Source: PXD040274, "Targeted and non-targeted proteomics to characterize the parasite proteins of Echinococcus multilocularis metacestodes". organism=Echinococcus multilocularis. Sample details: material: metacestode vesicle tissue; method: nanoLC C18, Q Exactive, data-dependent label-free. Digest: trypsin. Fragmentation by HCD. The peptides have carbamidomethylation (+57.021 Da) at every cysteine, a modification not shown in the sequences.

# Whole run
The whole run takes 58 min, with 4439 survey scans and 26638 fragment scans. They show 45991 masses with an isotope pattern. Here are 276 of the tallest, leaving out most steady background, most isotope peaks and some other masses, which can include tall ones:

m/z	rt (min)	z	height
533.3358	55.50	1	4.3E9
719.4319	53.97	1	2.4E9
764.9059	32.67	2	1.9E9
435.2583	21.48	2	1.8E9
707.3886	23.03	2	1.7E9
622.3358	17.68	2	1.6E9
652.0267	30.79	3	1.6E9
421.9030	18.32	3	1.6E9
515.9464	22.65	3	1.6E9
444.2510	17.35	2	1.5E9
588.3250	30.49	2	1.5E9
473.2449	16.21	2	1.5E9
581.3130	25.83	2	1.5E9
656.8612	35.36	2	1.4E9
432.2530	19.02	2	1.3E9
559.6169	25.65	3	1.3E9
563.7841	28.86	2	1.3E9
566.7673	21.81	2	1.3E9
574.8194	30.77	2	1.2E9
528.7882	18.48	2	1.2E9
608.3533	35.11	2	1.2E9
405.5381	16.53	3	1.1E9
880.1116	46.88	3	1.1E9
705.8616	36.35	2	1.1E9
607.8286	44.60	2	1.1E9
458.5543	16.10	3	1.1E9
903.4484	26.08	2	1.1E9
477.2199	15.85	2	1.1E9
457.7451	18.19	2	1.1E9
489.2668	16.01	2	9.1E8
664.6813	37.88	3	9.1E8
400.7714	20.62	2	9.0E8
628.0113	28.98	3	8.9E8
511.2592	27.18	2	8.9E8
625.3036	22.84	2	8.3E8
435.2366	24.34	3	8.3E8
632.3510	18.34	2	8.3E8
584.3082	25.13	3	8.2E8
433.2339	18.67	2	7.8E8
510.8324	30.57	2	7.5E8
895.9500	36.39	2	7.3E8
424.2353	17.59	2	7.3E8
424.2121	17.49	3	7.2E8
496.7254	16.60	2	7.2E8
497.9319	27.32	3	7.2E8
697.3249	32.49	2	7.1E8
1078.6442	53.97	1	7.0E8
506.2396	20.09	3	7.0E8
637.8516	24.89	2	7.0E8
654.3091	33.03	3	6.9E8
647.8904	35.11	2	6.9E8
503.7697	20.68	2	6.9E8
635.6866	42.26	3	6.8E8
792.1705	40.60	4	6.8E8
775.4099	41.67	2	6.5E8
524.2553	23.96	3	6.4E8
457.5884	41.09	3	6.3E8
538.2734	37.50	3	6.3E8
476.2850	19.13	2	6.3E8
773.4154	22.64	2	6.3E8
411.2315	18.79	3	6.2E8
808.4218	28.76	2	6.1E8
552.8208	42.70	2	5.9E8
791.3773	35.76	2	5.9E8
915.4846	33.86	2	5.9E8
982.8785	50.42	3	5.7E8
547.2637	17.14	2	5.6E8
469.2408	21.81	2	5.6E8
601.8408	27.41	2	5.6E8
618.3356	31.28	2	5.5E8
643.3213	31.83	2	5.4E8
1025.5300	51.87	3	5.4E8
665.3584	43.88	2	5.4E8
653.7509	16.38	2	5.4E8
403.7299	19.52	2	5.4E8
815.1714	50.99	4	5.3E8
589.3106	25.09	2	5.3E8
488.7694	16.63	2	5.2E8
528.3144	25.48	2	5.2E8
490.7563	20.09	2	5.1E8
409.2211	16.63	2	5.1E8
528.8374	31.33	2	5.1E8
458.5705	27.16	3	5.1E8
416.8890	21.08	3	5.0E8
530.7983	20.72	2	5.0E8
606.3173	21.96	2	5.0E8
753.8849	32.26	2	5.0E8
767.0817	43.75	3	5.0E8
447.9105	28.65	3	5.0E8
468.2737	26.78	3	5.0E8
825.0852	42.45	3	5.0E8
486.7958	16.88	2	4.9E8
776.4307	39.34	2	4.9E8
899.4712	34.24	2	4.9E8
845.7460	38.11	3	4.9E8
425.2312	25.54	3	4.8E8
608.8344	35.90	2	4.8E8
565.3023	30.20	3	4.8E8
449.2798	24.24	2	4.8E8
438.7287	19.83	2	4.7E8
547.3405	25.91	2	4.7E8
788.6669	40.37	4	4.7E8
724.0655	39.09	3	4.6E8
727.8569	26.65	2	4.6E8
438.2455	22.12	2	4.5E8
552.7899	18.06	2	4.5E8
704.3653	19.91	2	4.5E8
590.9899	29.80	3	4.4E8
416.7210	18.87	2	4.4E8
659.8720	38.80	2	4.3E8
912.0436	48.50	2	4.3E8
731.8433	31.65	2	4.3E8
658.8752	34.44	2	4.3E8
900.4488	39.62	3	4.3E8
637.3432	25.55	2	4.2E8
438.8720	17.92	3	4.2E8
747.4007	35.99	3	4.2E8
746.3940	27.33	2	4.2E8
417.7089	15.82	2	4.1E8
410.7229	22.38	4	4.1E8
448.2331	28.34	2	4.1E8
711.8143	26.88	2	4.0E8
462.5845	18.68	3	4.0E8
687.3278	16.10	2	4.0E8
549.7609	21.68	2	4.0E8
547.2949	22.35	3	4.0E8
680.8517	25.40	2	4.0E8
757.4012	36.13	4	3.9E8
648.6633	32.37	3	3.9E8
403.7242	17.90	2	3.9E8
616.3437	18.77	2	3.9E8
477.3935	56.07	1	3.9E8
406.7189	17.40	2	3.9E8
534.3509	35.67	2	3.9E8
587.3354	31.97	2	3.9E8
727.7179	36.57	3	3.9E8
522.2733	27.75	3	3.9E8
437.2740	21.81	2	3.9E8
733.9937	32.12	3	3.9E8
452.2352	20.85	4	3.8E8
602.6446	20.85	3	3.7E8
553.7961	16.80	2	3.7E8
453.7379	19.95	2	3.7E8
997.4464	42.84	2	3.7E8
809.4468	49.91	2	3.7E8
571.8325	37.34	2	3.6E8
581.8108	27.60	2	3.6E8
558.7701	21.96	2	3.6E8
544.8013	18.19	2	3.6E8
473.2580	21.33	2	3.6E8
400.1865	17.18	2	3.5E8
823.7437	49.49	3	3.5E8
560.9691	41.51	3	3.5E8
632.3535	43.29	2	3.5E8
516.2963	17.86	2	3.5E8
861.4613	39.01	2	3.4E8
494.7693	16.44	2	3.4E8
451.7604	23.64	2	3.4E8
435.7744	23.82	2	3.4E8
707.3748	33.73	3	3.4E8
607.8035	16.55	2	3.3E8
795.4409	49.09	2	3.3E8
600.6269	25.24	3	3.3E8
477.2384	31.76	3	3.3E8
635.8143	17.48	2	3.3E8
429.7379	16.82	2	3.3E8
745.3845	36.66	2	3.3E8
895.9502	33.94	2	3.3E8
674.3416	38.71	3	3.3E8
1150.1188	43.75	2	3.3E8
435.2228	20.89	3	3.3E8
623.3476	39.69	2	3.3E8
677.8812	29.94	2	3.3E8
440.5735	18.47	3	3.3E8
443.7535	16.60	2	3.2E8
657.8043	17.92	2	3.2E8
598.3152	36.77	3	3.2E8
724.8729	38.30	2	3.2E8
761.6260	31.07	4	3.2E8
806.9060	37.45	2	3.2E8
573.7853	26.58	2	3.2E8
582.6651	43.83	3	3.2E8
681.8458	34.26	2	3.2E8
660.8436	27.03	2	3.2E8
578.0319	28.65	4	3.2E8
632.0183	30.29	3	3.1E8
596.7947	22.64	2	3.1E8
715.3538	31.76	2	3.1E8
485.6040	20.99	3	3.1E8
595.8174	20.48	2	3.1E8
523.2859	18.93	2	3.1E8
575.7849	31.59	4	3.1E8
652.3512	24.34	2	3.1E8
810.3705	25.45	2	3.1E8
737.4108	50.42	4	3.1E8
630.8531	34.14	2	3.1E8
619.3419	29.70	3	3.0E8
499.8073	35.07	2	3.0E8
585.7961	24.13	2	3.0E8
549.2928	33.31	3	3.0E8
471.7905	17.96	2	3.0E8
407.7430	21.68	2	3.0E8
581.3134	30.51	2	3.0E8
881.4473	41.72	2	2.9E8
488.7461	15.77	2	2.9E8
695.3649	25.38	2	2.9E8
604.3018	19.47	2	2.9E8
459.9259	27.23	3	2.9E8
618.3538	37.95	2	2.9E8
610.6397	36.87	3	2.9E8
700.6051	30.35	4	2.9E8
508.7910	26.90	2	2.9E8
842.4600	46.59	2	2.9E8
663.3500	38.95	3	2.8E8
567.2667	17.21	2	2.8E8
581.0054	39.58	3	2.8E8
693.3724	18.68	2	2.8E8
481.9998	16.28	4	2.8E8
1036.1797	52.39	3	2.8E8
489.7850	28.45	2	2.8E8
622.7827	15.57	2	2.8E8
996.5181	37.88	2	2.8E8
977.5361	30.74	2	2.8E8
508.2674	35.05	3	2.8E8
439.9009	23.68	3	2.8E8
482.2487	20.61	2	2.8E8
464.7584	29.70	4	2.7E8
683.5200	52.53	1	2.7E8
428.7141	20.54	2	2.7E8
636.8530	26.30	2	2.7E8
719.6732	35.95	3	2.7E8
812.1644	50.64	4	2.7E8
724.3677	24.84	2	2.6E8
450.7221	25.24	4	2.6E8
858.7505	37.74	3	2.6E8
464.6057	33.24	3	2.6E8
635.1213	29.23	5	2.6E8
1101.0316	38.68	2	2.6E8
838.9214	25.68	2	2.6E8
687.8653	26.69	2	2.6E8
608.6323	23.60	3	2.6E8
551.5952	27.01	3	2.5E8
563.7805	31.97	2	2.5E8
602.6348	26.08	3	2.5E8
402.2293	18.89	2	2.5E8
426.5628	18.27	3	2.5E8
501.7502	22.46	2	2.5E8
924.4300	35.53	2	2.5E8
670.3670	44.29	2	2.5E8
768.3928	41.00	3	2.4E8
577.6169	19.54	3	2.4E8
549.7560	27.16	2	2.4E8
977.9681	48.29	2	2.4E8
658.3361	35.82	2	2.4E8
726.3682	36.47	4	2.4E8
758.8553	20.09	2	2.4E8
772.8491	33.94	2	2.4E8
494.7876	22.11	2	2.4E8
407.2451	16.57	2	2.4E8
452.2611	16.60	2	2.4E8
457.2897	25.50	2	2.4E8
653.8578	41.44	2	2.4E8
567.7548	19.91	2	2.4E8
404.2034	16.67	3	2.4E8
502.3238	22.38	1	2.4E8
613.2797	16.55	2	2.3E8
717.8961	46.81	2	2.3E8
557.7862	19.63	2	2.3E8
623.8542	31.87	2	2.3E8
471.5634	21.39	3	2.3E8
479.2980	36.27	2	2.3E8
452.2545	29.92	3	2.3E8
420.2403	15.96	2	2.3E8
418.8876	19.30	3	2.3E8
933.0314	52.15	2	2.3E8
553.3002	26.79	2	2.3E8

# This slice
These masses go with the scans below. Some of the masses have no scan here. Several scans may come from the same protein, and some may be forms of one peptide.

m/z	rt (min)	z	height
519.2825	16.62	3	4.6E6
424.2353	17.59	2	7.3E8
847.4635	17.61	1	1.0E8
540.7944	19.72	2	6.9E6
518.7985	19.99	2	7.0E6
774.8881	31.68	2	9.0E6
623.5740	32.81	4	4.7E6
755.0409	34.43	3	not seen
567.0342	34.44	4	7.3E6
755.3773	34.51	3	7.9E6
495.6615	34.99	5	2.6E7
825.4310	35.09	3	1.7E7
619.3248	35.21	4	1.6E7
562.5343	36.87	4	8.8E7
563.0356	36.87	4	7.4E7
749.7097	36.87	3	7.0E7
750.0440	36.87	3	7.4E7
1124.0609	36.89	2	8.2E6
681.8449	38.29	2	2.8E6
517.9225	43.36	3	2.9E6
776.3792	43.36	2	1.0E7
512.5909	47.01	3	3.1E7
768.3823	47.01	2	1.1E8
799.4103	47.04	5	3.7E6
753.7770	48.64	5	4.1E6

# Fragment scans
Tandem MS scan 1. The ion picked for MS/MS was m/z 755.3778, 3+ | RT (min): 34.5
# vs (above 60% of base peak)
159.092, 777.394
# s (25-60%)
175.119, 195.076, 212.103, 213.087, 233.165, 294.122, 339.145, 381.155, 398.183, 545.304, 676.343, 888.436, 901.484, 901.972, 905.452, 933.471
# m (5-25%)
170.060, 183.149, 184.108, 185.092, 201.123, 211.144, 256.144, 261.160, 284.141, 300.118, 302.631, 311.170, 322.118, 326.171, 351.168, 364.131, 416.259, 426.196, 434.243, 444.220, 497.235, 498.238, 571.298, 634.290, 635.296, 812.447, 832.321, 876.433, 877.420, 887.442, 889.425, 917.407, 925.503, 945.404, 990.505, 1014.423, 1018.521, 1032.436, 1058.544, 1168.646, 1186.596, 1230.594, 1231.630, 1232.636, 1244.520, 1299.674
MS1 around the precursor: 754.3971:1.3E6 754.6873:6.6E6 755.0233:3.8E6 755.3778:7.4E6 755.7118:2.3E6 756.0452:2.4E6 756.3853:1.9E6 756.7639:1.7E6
Possible sequences:
1. NPWPNVDAHSGVLLQHFGM[Oxidation]K at M+1, 90%
Marked peaks:
- W immonium, 159.092
- a2, 184.108
- b2-NH3, 195.076
- b2, 212.103
- int PNV, 311.170
- y3, 351.168
- b3-NH3, 381.155
- b3, 398.183
- int PNVD, 426.196
- y4-CH4SO, 434.243
- int PNVDA, 497.235
- y4, 498.238
- y5-CH4SO, 571.298
- int PNVDAH, 634.290
- y5, 635.296
- y12-H2O++, 676.343
- y7, 876.433
- y17++, 933.471
- y11-CH4SO, 1168.646
- y11, 1232.636

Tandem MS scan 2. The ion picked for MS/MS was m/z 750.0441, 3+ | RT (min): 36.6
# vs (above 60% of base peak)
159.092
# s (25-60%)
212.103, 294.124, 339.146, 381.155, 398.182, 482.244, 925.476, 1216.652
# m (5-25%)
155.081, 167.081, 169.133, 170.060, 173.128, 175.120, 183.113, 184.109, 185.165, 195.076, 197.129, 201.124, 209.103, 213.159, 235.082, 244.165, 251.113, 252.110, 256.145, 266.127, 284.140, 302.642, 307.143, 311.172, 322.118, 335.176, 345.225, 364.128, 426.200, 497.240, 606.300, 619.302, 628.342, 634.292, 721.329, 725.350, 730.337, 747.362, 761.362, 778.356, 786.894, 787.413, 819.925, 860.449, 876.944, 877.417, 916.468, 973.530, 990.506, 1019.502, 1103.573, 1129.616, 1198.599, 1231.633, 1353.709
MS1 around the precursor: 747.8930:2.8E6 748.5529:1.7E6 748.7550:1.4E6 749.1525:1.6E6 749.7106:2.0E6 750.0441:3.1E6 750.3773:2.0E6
Possible sequences:
1. NPWPNVDAHSGVLLQHFGMK at M+1, 99%
Marked peaks:
- W immonium, 159.092
- a2, 184.109
- int VL-CO, 185.165
- b2-NH3, 195.076
- int AH, 209.103
- b2, 212.103
- int VL, 213.159
- int PW-CO, 256.145
- int QH, 266.127
- int PW, 284.140
- int PNV, 311.172
- y3, 335.176
- b3-NH3, 381.155
- b3, 398.182
- int PNVD, 426.200
- y4, 482.244
- y5, 619.302
- int PNVDAH, 634.292
- y6-NH3, 730.337
- y6, 747.362
- y15++, 819.925
- y7, 860.449
- y16++, 876.944
- y17-H2O++, 916.468
- y17++, 925.476
- y8, 973.530
- y10, 1129.616
- y11, 1216.652
- y12, 1353.709

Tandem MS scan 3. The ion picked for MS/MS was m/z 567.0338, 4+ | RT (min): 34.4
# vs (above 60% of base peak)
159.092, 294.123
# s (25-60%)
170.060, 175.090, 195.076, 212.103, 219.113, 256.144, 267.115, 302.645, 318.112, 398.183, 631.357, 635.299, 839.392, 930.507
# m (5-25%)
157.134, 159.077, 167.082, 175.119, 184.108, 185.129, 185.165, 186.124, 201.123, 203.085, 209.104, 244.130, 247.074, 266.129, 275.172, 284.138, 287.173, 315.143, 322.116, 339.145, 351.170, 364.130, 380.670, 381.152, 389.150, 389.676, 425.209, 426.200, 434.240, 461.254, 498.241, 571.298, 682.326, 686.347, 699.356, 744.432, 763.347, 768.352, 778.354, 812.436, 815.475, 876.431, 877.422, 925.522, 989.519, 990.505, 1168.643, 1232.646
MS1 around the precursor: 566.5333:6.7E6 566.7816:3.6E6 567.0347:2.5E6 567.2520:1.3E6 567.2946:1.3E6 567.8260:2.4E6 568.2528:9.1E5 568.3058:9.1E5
Possible sequences:
1. NPWPNVDAHSGVLLQHFGM[Oxidation]K at M+2, 90%
Marked peaks:
- W immonium, 159.092
- a2, 184.108
- b2-NH3, 195.076
- b2, 212.103
- int SGV, 244.130
- y3-CH4SO, 287.173
- y3, 351.170
- b3-NH3, 381.152
- b3, 398.183
- int PNVD, 426.200
- y4-CH4SO, 434.240
- y4, 498.241
- y5-CH4SO, 571.298
- y5, 635.299
- y6-CH4SO, 699.356
- y6, 763.347
- y7-CH4SO, 812.436
- y7, 876.431
- y8-CH4SO, 925.522
- y8, 989.519
- y11-CH4SO, 1168.643
- y11, 1232.646

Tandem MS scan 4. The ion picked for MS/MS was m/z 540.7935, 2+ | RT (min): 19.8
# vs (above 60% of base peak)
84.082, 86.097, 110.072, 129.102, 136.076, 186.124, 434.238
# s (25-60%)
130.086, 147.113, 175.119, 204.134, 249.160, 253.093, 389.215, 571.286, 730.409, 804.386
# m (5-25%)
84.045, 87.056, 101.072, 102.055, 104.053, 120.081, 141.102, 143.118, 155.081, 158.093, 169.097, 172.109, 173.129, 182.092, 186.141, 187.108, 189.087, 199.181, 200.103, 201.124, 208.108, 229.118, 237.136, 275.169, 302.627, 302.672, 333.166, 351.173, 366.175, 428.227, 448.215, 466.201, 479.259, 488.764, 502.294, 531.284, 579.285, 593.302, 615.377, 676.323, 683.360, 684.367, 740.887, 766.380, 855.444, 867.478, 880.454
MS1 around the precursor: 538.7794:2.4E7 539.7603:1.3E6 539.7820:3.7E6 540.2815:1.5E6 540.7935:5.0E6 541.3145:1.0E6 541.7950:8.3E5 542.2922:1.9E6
Possible sequences:
1. NVHDLINAGK, 99%
Marked peaks:
- K-NH3 immonium, 84.082
- L/I immonium, 86.097
- a1, 87.056
- H immonium, 110.072
- y1-H2O, 129.102
- y1-NH3, 130.086
- y1, 147.113
- a2, 186.124
- y2-NH3, 187.108
- int DL-CO, 201.124
- y2, 204.134
- int DL, 229.118
- int VH, 237.136
- int HD, 253.093
- y3, 275.169
- b3-H2O, 333.166
- b3, 351.173
- int HDL, 366.175
- y4, 389.215
- y8++, 434.238
- b4, 466.201
- int HDLI, 479.259
- y5, 502.294
- b5, 579.285
- y6, 615.377
- y7, 730.409
- y8, 867.478

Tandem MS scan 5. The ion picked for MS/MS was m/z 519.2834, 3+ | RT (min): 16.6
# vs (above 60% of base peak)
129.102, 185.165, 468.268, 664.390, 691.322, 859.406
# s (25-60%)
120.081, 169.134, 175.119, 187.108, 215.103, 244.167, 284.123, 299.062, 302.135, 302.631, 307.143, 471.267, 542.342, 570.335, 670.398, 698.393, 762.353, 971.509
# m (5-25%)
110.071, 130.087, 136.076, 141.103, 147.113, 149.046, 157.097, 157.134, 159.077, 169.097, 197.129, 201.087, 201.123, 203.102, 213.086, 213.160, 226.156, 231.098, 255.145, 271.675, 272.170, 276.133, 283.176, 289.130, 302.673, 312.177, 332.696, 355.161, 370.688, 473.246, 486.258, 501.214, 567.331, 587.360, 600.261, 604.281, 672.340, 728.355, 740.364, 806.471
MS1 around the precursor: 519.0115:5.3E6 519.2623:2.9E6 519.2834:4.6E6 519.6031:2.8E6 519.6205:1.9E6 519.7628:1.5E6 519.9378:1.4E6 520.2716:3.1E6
Possible sequences:
1. VIDVSAPSKDGDKPK, 65%
Marked peaks:
- y1-H2O, 129.102
- y1-NH3, 130.087
- y1, 147.113
- a2, 185.165
- b2, 213.160
- y2-H2O, 226.156
- y2, 244.167
- y9++, 486.258
- y13++, 672.340
- y9, 971.509
Looks chimeric with: VRGGTVQPASSMNPR/3 at m/z 519.60, with y1 175.119, y2 272.170, b5 471.267, b6 570.335, y6 691.322, b7 698.393, y7 762.353, y8 859.406

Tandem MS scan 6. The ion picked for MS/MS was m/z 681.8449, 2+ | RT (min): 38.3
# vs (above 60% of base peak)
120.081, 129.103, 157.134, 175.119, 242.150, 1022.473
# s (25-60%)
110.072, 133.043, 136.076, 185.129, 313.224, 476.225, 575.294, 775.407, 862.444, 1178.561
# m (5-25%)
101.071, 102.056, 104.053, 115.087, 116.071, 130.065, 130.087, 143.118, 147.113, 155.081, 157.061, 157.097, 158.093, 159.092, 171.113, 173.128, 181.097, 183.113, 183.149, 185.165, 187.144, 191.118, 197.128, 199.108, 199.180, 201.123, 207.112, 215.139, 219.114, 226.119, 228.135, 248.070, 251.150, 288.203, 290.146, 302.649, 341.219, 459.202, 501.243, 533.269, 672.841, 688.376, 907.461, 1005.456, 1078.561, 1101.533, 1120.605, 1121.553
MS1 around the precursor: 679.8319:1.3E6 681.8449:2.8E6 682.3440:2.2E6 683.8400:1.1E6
Possible sequences:
1. ALGVCSSLVWDR, 99%
Marked peaks:
- int GV-CO, 129.103
- C(cam) immonium, 133.043
- int LG-CO, 143.118
- int GV, 157.097
- a2, 157.134
- y1-NH3, 158.093
- W immonium, 159.092
- int LG, 171.113
- int SL-CO, 173.128
- y1, 175.119
- int SL-H2O, 183.113
- b2, 185.129
- int SL, 201.123
- b3, 242.150
- int CS, 248.070
- y2, 290.146
- a4, 313.224
- b4, 341.219
- y3-NH3, 459.202
- y3, 476.225
- y4, 575.294
- parent-H2O++, 672.841
- y5, 688.376
- y6, 775.407
- y7, 862.444
- y8, 1022.473
- y10, 1178.561

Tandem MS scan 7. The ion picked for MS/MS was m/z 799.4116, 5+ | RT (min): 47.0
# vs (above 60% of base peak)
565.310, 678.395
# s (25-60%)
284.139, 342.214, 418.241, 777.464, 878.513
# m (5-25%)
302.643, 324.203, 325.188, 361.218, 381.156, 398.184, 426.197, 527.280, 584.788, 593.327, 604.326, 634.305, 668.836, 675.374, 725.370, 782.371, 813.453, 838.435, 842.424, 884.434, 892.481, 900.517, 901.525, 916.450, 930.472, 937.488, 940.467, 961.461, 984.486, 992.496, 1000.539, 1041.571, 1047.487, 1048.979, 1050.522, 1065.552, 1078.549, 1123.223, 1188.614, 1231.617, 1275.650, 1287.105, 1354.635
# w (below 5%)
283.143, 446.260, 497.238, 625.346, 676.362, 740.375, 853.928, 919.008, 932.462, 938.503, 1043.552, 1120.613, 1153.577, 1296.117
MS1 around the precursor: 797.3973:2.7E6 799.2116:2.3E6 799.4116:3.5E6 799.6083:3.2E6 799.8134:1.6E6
Possible sequences:
1. VKNPWPNVDAHSGVLLQHFGMKEMSFYTVLFGVSR at M+2, 90%
Marked peaks:
- int PW, 284.139
- b3-H2O, 324.203
- b3-NH3, 325.188
- b3, 342.214
- y3, 361.218
- int NPW, 398.184
- y4, 418.241
- int PNVD, 426.197
- int PNVDA, 497.238
- y5, 565.310
- b5, 625.346
- y6, 678.395
- y7, 777.464
- y8, 878.513
- y9, 1041.571
- b9, 1050.522

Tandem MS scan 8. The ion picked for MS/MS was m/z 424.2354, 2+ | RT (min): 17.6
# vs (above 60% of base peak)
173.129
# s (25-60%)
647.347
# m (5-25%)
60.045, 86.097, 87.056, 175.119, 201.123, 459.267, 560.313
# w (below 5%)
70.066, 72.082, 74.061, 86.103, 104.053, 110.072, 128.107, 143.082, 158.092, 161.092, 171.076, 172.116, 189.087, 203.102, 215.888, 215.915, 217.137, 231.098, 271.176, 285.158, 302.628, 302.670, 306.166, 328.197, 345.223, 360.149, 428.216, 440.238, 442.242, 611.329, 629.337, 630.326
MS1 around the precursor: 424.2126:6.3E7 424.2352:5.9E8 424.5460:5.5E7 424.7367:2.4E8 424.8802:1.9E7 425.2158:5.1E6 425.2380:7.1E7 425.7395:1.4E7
Possible sequences:
1. SLSTNGLR, 99%
Marked peaks:
- a1, 60.045
- T immonium, 74.061
- L/I immonium, 86.097
- N immonium, 87.056
- y1-NH3, 158.092
- int ST-CO, 161.092
- int ST-H2O, 171.076
- a2, 173.129
- y1, 175.119
- int ST, 189.087
- b2, 201.123
- y2-NH3, 271.176
- y3-NH3, 328.197
- y3, 345.223
- int STNG, 360.149
- y4-NH3, 442.242
- y4, 459.267
- y5, 560.313
- y6-H2O, 629.337
- y6-NH3, 630.326
- y6, 647.347

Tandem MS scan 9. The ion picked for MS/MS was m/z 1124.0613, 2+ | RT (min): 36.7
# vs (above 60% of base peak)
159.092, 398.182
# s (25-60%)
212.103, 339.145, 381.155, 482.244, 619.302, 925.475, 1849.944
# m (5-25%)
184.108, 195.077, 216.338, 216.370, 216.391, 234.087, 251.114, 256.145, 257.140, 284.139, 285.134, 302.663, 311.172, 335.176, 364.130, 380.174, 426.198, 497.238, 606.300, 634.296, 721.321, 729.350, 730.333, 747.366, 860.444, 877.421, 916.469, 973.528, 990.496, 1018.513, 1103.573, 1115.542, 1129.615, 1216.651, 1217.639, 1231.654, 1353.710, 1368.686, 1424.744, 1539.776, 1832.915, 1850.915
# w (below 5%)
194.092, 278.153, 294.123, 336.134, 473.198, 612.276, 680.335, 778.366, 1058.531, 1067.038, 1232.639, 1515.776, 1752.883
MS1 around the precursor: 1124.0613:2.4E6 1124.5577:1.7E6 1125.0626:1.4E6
Possible sequences:
1. NPWPNVDAHSGVLLQHFGMK, 99%
Marked peaks:
- W immonium, 159.092
- a2, 184.108
- b2-H2O, 194.092
- b2-NH3, 195.077
- b2, 212.103
- int PW-CO, 256.145
- int HF-CO, 257.140
- y2, 278.153
- int PW, 284.139
- int HF, 285.134
- int PNV, 311.172
- y3, 335.176
- b3-H2O, 380.174
- b3-NH3, 381.155
- b3, 398.182
- int PNVD, 426.198
- int HFGM, 473.198
- y4, 482.244
- int PNVDA, 497.238
- y5, 619.302
- int PNVDAH, 634.296
- y6-NH3, 730.333
- y6, 747.366
- y7, 860.444
- y17-H2O++, 916.469
- y17++, 925.475
- y8, 973.528
- y18++, 1018.513
- y19-NH3++, 1058.531
- y19++, 1067.038
- parent-NH3++, 1115.542
- y10, 1129.615
- y11, 1216.651
- y12, 1353.710
- y13, 1424.744
- y14, 1539.776
- y16, 1752.883
- y17-NH3, 1832.915
- y17, 1849.944

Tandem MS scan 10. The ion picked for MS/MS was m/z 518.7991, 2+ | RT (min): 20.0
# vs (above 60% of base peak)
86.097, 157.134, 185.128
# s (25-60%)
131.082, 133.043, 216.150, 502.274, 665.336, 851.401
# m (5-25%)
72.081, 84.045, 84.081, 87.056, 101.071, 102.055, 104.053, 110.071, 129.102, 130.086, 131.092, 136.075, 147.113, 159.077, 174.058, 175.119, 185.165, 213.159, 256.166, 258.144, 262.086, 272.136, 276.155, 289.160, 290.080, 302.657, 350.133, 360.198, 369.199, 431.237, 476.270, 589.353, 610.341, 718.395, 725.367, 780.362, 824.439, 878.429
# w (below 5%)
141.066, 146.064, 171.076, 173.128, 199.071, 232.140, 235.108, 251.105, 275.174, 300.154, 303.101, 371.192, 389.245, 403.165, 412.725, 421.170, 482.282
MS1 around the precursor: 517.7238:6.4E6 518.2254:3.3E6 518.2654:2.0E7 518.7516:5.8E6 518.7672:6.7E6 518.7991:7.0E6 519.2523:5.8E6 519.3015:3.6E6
Possible sequences:
1. LVVDQLHGR, 99%
Marked peaks:
- V immonium, 72.081
- Q-NH3 immonium, 84.045
- L/I immonium, 86.097
- Q immonium, 101.071
- H immonium, 110.071
- y1, 175.119
- a2, 185.165
- b2, 213.159
- y2, 232.140
- y3, 369.199
- y7++, 412.725
- y4, 482.282
- y5, 610.341
- y6, 725.367
- y7, 824.439
Looks chimeric with: SACELSIEK/2 at m/z 518.75, with y1 147.113, b2 159.077, y2 276.155, y4 476.270, y5 589.353, y6 718.395, y7 878.429

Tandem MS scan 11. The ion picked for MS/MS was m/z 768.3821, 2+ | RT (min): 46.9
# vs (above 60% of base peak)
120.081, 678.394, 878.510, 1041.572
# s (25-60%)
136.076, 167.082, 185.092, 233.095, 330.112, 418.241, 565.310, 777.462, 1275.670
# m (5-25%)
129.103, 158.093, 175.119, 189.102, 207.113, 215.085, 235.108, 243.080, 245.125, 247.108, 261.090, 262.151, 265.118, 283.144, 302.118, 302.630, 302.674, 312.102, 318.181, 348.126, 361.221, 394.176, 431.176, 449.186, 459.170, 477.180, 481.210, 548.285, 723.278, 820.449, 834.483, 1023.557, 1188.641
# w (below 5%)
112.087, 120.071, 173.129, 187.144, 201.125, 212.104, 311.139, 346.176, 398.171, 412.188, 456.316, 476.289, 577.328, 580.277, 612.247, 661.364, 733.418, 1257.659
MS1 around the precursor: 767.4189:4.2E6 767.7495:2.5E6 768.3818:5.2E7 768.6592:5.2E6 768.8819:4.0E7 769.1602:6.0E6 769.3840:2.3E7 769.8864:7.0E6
Possible sequences:
1. EMSFYTVLFGVSR, 99%
Marked peaks:
- R-NH3 immonium, 112.087
- F immonium, 120.081
- Y immonium, 136.076
- y1-NH3, 158.093
- int TV-CO, 173.129
- y1, 175.119
- int TV, 201.125
- int SF-CO, 207.113
- a2, 233.095
- int SF, 235.108
- b2-H2O, 243.080
- y2-NH3, 245.125
- int YT-H2O, 247.108
- b2, 261.090
- y2, 262.151
- int YT, 265.118
- int FY-CO, 283.144
- int FY, 311.139
- int LFG, 318.181
- b3-H2O, 330.112
- b3, 348.126
- y3, 361.221
- int FYT-H2O, 394.176
- int SFY, 398.171
- int FYT, 412.188
- y4, 418.241
- b4-H2O, 477.180
- y5-NH3, 548.285
- y5, 565.310
- y6-NH3, 661.364
- y6, 678.394
- y7, 777.462
- y8, 878.510
- y9-H2O, 1023.557
- y9, 1041.572
- y10, 1188.641
- y11-H2O, 1257.659
- y11, 1275.670

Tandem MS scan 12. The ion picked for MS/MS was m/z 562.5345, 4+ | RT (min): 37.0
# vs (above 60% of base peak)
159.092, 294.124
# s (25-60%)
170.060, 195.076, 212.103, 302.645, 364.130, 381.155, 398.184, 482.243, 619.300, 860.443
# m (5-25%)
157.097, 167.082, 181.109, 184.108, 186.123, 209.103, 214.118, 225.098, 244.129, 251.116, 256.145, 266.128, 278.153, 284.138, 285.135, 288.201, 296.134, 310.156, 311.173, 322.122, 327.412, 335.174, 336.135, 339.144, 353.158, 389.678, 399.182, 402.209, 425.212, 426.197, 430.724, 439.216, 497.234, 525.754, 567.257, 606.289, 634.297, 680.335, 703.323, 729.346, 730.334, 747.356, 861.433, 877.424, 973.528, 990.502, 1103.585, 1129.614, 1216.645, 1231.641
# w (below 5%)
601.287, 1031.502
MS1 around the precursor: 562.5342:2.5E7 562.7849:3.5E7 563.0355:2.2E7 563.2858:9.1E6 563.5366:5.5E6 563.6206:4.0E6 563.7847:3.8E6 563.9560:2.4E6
The same neutral mass as scan 9, at another charge and at about the same time. Recurring here: that scan's y3, y4, y5, y6, y7, y8, y10 and y11.
Possible sequences:
1. NPWPNVDAHSGVLLQHFGMK, 99%
Marked peaks:
- int GV, 157.097
- W immonium, 159.092
- int AH-CO, 181.109
- a2, 184.108
- int NV-CO, 186.123
- b2-NH3, 195.076
- int AH, 209.103
- b2, 212.103
- int NV, 214.118
- int HS, 225.098
- int SGV, 244.129
- int PW-CO, 256.145
- y2, 278.153
- int PW, 284.138
- int HF, 285.135
- int AHS, 296.134
- y5++, 310.156
- int PNV, 311.173
- y3, 335.174
- int FGM, 336.135
- int AHSG, 353.158
- b3-NH3, 381.155
- b3, 398.184
- int PNVD, 426.197
- y7++, 430.724
- y4, 482.243
- int PNVDA, 497.234
- y5, 619.300
- int PNVDAH, 634.297
- y6-NH3, 730.334
- y6, 747.356
- y7, 860.443
- y8, 973.528
- y10, 1129.614
- y11, 1216.645

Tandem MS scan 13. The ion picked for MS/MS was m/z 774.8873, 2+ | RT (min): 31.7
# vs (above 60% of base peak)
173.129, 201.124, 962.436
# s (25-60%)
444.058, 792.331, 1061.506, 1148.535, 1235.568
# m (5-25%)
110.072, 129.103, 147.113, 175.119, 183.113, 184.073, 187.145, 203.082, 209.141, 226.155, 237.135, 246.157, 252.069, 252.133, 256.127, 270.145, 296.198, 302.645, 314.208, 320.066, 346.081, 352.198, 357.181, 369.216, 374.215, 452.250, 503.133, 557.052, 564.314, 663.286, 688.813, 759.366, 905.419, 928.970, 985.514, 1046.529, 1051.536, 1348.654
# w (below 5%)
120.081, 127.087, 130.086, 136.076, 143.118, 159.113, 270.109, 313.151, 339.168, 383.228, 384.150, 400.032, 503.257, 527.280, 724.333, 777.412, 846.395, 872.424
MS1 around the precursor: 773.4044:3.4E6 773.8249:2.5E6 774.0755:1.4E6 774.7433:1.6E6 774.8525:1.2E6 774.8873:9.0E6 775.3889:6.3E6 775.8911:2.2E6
Possible sequences:
1. SILSSVGIECEQAR, 99%
Marked peaks:
- a2, 173.129
- y1, 175.119
- b2-H2O, 183.113
- b2, 201.124
- y2, 246.157
- b3-H2O, 296.198
- b3, 314.208
- y3, 374.215
- b4-H2O, 383.228
- y4, 503.257
- y5, 663.286
- y6, 792.331
- y7, 905.419
- y8, 962.436
- b10, 1046.529
- y9, 1061.506
- y10, 1148.535
- y11, 1235.568
- y12, 1348.654

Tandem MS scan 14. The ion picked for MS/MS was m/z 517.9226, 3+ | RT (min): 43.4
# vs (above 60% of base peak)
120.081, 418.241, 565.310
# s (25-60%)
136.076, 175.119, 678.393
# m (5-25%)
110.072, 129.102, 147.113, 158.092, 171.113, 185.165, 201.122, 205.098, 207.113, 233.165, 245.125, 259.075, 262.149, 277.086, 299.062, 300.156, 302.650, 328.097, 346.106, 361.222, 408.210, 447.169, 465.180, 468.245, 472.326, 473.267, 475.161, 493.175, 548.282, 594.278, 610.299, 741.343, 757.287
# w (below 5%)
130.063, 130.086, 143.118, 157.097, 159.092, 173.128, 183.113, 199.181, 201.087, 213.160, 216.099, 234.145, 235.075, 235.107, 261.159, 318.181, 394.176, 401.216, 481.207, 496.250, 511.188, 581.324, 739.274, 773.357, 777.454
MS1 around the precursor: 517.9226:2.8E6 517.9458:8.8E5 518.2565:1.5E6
Compared with scan 11, the neutral mass is about 16.00 Da heavier. Recurring here: that scan's y1, y2, y3, y4, y5, y6 and y7. Moved by the same mass: that scan's b2 to 277.086.
Possible sequences:
1. EM[Oxidation]SFYTVLFGVSR, 99%
Marked peaks:
- F immonium, 120.081
- int GV-CO, 129.102
- Y immonium, 136.076
- int GV, 157.097
- y1-NH3, 158.092
- int TV-CO, 173.128
- y1, 175.119
- int TV-H2O, 183.113
- int VL-CO, 185.165
- int TV, 201.122
- int FG, 205.098
- int SF-CO, 207.113
- int VL, 213.160
- int LF-CO, 233.165
- int M[Oxidation]S, 235.075
- int SF, 235.107
- y2-NH3, 245.125
- b2-H2O, 259.075
- int LF, 261.159
- y2, 262.149
- b2, 277.086
- int LFG, 318.181
- b3-H2O, 346.106
- y3, 361.222
- y4-NH3, 401.216
- y4, 418.241
- b4-H2O, 493.175
- b4, 511.188
- y5-NH3, 548.282
- y5, 565.310
- y6, 678.393
- b6-H2O, 757.287
- y7, 777.454

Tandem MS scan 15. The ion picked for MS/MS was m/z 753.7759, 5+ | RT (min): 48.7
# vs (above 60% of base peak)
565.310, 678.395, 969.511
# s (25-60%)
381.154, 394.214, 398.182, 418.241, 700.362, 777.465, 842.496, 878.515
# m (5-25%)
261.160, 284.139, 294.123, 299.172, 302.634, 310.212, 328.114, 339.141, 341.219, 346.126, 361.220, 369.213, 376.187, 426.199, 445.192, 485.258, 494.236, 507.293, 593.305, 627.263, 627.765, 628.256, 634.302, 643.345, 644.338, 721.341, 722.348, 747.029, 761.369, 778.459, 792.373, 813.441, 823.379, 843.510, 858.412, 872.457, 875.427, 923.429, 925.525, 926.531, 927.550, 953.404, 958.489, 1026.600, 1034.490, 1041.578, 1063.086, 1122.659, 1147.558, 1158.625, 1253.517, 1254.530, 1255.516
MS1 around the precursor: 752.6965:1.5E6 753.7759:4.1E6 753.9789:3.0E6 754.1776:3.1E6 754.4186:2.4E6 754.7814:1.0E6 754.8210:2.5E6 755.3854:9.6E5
Possible sequences:
1. NPWPNVDAHSGVLLQHFGMKEMSFYTVLFGVSR at M+1, 85%
Marked peaks:
- y3, 361.220
- b3-NH3, 381.154
- b3, 398.182
- y4, 418.241
- int PNVD, 426.199
- y5, 565.310
- y6, 678.395
- y7, 777.465
- b7, 823.379
- y8, 878.515
- y9, 1041.578

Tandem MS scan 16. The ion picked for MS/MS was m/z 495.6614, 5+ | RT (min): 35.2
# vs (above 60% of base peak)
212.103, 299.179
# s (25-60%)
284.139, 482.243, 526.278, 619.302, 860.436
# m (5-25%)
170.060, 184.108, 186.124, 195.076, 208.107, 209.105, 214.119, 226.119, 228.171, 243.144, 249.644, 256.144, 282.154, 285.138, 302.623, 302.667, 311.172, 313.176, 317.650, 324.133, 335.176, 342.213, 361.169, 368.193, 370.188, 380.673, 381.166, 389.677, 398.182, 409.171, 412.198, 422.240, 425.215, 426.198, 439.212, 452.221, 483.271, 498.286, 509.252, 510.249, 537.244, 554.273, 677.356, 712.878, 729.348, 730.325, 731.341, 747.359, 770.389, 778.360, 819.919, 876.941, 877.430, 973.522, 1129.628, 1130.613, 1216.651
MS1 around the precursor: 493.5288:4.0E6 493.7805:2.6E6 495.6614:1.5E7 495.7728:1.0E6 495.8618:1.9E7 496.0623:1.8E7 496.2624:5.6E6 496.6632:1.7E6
Compared with scan 12, the neutral mass is about 227.16 Da heavier. Shared peaks include that scan's y3, y4, y5, y6, y7, y8, y10 and y11.
Possible sequences:
1. VKNPWPNVDAHSGVLLQHFGMK, 99%
Marked peaks:
- b2, 228.171
- int PNV, 311.172
- b5++, 313.176
- y3, 335.176
- b3, 342.213
- int NPW, 398.182
- b4-NH3, 422.240
- int PNVD, 426.198
- y4, 482.243
- int KNPW, 526.278
- y5, 619.302
- y12++, 677.356
- y13++, 712.878
- y6-NH3, 730.325
- y6, 747.359
- y14++, 770.389
- y15++, 819.919
- y7, 860.436
- y16++, 876.941
- y8, 973.522
- y10, 1129.628
- y11, 1216.651

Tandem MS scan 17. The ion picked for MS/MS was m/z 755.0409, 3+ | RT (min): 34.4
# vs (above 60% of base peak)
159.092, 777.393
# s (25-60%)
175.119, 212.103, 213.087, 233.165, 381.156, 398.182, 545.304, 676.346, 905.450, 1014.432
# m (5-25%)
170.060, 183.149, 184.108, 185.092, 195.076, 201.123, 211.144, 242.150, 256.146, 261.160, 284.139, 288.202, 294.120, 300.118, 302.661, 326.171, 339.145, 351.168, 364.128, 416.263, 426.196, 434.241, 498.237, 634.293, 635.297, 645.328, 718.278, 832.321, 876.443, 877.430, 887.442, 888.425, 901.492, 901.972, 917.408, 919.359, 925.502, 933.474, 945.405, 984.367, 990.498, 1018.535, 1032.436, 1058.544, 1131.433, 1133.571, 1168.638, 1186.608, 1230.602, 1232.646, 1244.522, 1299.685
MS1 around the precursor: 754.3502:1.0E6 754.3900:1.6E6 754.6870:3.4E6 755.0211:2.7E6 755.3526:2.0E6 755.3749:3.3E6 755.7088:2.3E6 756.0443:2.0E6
Relative to scan 12, the neutral mass is about 15.99 Da heavier. Recurring here: that scan's b2 and b3. Moved by the same mass: that scan's y3 to 351.168, y4 to 498.237, y5 to 635.297, y7 to 876.443, y11 to 1232.646.
Possible sequences:
1. NPWPNVDAHSGVLLQHFGM[Oxidation]K, 90%
Marked peaks:
- W immonium, 159.092
- a2, 184.108
- b2-NH3, 195.076
- b2, 212.103
- y3, 351.168
- b3-NH3, 381.156
- b3, 398.182
- int PNVD, 426.196
- y4-CH4SO, 434.241
- y4, 498.237
- int PNVDAH, 634.293
- y5, 635.297
- y12-H2O++, 676.346
- y7, 876.443
- y17++, 933.474
- b9-NH3, 1014.432
- y11, 1232.646
Looks chimeric with: IFCCHGGLSPDLQTMEQIR/3 at m/z 754.69, with y1 175.119, b2 261.160, y2 288.202, y3 416.263, y4 545.304, b5 718.278, y6 777.393, b7 832.321, y7 905.450, b8 945.405, y8 1018.535, b9 1032.436, b11 1244.522

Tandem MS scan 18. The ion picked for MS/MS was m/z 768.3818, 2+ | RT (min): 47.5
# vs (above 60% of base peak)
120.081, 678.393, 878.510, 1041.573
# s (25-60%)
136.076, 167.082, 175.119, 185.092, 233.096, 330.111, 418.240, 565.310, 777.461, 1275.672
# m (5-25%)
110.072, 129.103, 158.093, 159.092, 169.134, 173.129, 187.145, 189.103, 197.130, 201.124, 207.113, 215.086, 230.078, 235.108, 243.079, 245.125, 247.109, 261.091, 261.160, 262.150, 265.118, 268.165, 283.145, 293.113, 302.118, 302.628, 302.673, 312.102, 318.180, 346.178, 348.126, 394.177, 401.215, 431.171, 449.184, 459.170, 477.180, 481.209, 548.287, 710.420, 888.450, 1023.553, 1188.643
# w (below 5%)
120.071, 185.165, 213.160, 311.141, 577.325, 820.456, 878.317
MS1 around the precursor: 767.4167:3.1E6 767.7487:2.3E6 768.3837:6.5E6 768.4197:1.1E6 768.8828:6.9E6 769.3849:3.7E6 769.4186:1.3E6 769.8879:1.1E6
The same precursor as scan 11. The peaks in common include that scan's y4, y5, y6, y7, y8, y9, y10 and y11.
Possible sequences:
1. EMSFYTVLFGVSR, 99%
Marked peaks:
- F immonium, 120.081
- Y immonium, 136.076
- y1-NH3, 158.093
- int TV-CO, 173.129
- y1, 175.119
- int VL-CO, 185.165
- int TV, 201.124
- int SF-CO, 207.113
- int VL, 213.160
- a2, 233.096
- int SF, 235.108
- b2-H2O, 243.079
- y2-NH3, 245.125
- int YT-H2O, 247.109
- b2, 261.091
- int LF, 261.160
- y2, 262.150
- int YT, 265.118
- int FY-CO, 283.145
- int FY, 311.141
- int LFG, 318.180
- b3-H2O, 330.111
- b3, 348.126
- y4-NH3, 401.215
- y4, 418.240
- b4-H2O, 477.180
- y5-NH3, 548.287
- y5, 565.310
- y6, 678.393
- y7, 777.461
- y8, 878.510
- y9, 1041.573
- y10, 1188.643
- y11, 1275.672

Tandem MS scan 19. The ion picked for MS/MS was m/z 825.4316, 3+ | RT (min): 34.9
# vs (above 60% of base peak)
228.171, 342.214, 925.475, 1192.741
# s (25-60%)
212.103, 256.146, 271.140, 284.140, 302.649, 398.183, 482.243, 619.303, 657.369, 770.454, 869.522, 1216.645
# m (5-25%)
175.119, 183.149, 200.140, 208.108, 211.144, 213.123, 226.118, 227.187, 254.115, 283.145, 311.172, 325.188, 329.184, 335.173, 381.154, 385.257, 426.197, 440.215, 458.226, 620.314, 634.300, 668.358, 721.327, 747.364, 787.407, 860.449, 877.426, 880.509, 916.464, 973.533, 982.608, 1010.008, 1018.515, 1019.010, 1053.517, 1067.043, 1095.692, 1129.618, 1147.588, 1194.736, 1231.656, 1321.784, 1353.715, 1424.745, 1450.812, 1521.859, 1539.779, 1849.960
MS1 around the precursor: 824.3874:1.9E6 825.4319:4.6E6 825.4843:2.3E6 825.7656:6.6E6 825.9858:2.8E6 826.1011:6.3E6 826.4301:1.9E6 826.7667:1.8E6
The same neutral mass as scan 16, at another charge and at about the same time. Recurring here: that scan's y3, y4, y5, y6, y7, y8, y10 and y11.
Possible sequences:
1. VKNPWPNVDAHSGVLLQHFGMK, 99%
Marked peaks:
- b2-NH3, 211.144
- int NP, 212.103
- b2, 228.171
- int PW-CO, 256.146
- int PW, 284.140
- int PNV, 311.172
- b3-NH3, 325.188
- y3, 335.173
- b3, 342.214
- int NPW, 398.183
- int PNVD, 426.197
- y4, 482.243
- y5, 619.303
- int PNVDAH, 634.300
- y12-H2O++, 668.358
- y6, 747.364
- y7, 860.449
- y17-H2O++, 916.464
- y17++, 925.475
- y8, 973.533
- y18-NH3++, 1010.008
- y18++, 1018.515
- y18++ isotope, 1019.010
- y19++, 1067.043
- y10, 1129.618
- y11, 1216.645
- y12, 1353.715
- y13, 1424.745
- y14, 1539.779
- y17, 1849.960
Looks chimeric with: KAEEPLLVLGSGAPLR/2 at m/z 825.48, with y1 175.119, b2 200.140, b3 329.184, y3 385.257, b4 458.226, y7 657.369, y8 770.454, y9 869.522, y10 982.608, y11 1095.692, y12 1192.741, y13 1321.784, y15 1521.859

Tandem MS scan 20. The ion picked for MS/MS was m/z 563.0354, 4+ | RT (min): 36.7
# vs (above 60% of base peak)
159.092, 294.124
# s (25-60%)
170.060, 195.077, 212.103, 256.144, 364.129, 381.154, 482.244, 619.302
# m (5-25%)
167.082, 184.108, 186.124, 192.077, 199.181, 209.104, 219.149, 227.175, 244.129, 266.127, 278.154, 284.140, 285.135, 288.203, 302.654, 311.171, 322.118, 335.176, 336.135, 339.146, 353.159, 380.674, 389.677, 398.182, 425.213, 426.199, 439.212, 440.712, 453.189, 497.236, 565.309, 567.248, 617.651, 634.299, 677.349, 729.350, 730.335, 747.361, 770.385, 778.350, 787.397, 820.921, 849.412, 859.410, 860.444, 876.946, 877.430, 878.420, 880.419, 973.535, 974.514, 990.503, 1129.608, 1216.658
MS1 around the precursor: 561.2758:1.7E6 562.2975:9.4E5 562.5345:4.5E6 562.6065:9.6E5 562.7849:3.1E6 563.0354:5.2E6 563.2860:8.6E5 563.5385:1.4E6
Possible sequences:
1. NPWPNVDAHSGVLLQHFGMK at M+2, 99%
Marked peaks:
- W immonium, 159.092
- a2, 184.108
- b2-NH3, 195.077
- int LL-CO, 199.181
- int AH, 209.104
- b2, 212.103
- int LL, 227.175
- int SGV, 244.129
- int PW-CO, 256.144
- int QH, 266.127
- y2, 278.154
- int PW, 284.140
- int HF, 285.135
- int PNV, 311.171
- y3, 335.176
- int FGM, 336.135
- int AHSG, 353.159
- b3-NH3, 381.154
- b3, 398.182
- int PNVD, 426.199
- y4, 482.244
- int PNVDA, 497.236
- y10++, 565.309
- y5, 619.302
- int PNVDAH, 634.299
- y6-NH3, 730.335
- y6, 747.361
- y14++, 770.385
- y7, 860.444
- y16++, 876.946
- y8, 973.535
- y10, 1129.608
- y11, 1216.658

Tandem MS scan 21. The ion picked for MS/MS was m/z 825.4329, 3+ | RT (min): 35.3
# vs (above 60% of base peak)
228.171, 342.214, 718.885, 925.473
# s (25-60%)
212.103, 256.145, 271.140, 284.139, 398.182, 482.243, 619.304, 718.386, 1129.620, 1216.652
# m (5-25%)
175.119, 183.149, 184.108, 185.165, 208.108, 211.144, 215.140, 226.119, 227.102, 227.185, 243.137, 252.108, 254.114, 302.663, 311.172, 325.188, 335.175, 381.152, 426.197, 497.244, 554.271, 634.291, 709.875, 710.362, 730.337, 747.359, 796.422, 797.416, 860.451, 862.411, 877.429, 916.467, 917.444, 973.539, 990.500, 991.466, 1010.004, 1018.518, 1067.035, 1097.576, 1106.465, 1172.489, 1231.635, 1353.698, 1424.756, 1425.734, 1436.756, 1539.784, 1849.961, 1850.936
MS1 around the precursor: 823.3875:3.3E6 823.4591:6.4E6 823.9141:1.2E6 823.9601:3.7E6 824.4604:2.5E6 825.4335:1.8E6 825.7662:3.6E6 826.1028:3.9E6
Same precursor as scan 19 and at about the same time. The peaks in common include scan 19's y11, y12, y13, y14, y17, y17++, y18++ and y19++.
Possible sequences:
1. VKNPWPNVDAHSGVLLQHFGMK, 99%
Marked peaks:
- int NP-CO, 184.108
- b2-NH3, 211.144
- int NP, 212.103
- b2, 228.171
- int PW-CO, 256.145
- int PW, 284.139
- int PNV, 311.172
- b3-NH3, 325.188
- y3, 335.175
- b3, 342.214
- int NPW, 398.182
- int PNVD, 426.197
- y4, 482.243
- y5, 619.304
- int PNVDAH, 634.291
- y6-NH3, 730.337
- y6, 747.359
- y7, 860.451
- y17-H2O++, 916.467
- y17++, 925.473
- y8, 973.539
- y18-NH3++, 1010.004
- y18++, 1018.518
- y19++, 1067.035
- y10, 1129.620
- y11, 1216.652
- y12, 1353.698
- y13, 1424.756
- y14, 1539.784
- y17, 1849.961

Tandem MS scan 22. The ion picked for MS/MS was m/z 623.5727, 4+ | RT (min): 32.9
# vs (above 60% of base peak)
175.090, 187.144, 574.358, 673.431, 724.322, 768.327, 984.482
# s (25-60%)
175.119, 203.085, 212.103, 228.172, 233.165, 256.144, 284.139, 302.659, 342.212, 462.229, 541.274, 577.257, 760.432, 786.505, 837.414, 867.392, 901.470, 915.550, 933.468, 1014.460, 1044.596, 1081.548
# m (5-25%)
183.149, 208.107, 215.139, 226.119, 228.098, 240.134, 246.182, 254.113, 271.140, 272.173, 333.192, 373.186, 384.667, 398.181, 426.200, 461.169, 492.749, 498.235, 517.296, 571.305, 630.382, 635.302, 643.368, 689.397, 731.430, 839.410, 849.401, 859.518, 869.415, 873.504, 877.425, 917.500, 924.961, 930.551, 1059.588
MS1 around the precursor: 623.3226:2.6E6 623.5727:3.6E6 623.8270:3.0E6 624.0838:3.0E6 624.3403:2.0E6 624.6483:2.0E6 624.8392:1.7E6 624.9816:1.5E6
Possible sequences:
1. VKNPWPNVDAHSGVLLQHFGM[Oxidation]K at M+1, 35%
Marked peaks:
- b2, 228.172
- b3, 342.212
- y4, 498.235
- y5, 635.302
- y17-CH4SO++, 901.470
- b8-H2O, 917.500
- y17-NH3++, 924.961
- y17++, 933.468

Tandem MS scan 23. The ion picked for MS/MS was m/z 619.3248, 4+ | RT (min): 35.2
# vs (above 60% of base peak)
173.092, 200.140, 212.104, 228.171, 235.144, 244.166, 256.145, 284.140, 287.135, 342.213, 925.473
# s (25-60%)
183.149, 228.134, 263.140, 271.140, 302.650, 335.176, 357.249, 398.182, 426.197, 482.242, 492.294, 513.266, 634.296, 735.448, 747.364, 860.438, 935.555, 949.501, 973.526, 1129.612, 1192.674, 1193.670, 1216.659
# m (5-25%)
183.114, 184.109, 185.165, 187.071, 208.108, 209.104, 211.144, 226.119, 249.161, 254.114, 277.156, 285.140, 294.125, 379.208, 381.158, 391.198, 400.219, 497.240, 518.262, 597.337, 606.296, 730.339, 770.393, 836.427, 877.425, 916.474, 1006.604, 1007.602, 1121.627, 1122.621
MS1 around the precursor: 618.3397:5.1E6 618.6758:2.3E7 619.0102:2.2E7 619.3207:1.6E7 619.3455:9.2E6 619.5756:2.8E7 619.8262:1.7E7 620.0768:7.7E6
The same neutral mass as scan 16, at another charge and at about the same time. Shared peaks include that scan's y3, y4, y6, y7, y8, y10, y11 and y14++.
Possible sequences:
1. VKNPWPNVDAHSGVLLQHFGMK, 99%
Marked peaks:
- b2-NH3, 211.144
- b2, 228.171
- y3, 335.176
- b3, 342.213
- int LQH, 379.208
- int NPW, 398.182
- int PNVD, 426.197
- y4, 482.242
- int LLQH, 492.294
- int PNVDAH, 634.296
- y6-NH3, 730.339
- y6, 747.364
- y14++, 770.393
- b7, 836.427
- y7, 860.438
- y17-H2O++, 916.474
- y17++, 925.473
- y8, 973.526
- y10, 1129.612
- y11, 1216.659
Looks chimeric with: TANIYVADASLGAHILPK/3 at m/z 618.68, with b2 173.092, y2 244.166, b3 287.135, y3 357.249, b4 400.219, y7 735.448, y10 1006.604, y11 1121.627, y12 1192.674

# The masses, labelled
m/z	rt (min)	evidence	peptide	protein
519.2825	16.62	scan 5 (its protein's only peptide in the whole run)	VIDVSAPSKDGDKPK (uncertain)	Suppressor of G2 allele of SKP1 (A0A068YG97), if the peptide is right (rests on one peptide)
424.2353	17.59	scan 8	SLSTNGLR	Citrate synthase (A0A068YK77)
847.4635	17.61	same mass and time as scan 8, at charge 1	SLSTNGLR	Citrate synthase (A0A068YK77)
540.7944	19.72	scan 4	NVHDLINAGK	Large ribosomal subunit protein P2 (A0A068Y975)
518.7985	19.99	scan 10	LVVDQLHGR	Large ribosomal subunit protein P2 (A0A068Y975)
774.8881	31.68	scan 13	SILSSVGIECEQAR	Large ribosomal subunit protein P2 (A0A068Y975)
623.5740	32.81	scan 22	VKNPWPNVDAHSGVLLQHFGM[Oxidation]K at M+1 (only a guess)	Citrate synthase (A0A068YK77), if the peptide is right
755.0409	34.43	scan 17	NPWPNVDAHSGVLLQHFGM[Oxidation]K	Citrate synthase (A0A068YK77)
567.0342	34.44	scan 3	NPWPNVDAHSGVLLQHFGM[Oxidation]K at M+2	Citrate synthase (A0A068YK77)
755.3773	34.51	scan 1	NPWPNVDAHSGVLLQHFGM[Oxidation]K at M+1	Citrate synthase (A0A068YK77)
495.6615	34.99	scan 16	VKNPWPNVDAHSGVLLQHFGMK	Citrate synthase (A0A068YK77)
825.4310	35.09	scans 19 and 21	VKNPWPNVDAHSGVLLQHFGMK	Citrate synthase (A0A068YK77)
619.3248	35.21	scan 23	VKNPWPNVDAHSGVLLQHFGMK	Citrate synthase (A0A068YK77)
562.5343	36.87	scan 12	NPWPNVDAHSGVLLQHFGMK	Citrate synthase (A0A068YK77)
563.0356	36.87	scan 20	NPWPNVDAHSGVLLQHFGMK at M+2	Citrate synthase (A0A068YK77)
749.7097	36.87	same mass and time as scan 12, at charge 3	NPWPNVDAHSGVLLQHFGMK	Citrate synthase (A0A068YK77)
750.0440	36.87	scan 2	NPWPNVDAHSGVLLQHFGMK at M+1	Citrate synthase (A0A068YK77)
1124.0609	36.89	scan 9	NPWPNVDAHSGVLLQHFGMK	Citrate synthase (A0A068YK77)
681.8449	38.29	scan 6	ALGVCSSLVWDR	Citrate synthase (A0A068YK77)
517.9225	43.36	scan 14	EM[Oxidation]SFYTVLFGVSR	Citrate synthase (A0A068YK77)
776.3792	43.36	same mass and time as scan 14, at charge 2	EM[Oxidation]SFYTVLFGVSR	Citrate synthase (A0A068YK77)
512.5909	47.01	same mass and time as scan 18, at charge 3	EMSFYTVLFGVSR	Citrate synthase (A0A068YK77)
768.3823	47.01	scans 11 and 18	EMSFYTVLFGVSR	Citrate synthase (A0A068YK77)
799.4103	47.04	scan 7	VKNPWPNVDAHSGVLLQHFGMKEMSFYTVLFGVSR at M+2	Citrate synthase (A0A068YK77)
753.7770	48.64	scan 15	NPWPNVDAHSGVLLQHFGMKEMSFYTVLFGVSR at M+1	Citrate synthase (A0A068YK77)

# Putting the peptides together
- Scans 1, 2, 3, 6, 7, 8, 9, 11, 12, 14, 15, 16, 17, 18, 19, 20, 21 and 23: 7 peptides of Citrate synthase (EmuJ_001028500, A0A068YK77). These scans cover residues 395-441 and 452-459 of its 465 residues. Scan 22 may belong here too.
- Scans 4, 10 and 13: 3 peptides of Large ribosomal subunit protein P2 (EmuJ_000736400, A0A068Y975). These scans cover residues 25-38 and 41-59 of its 123 residues.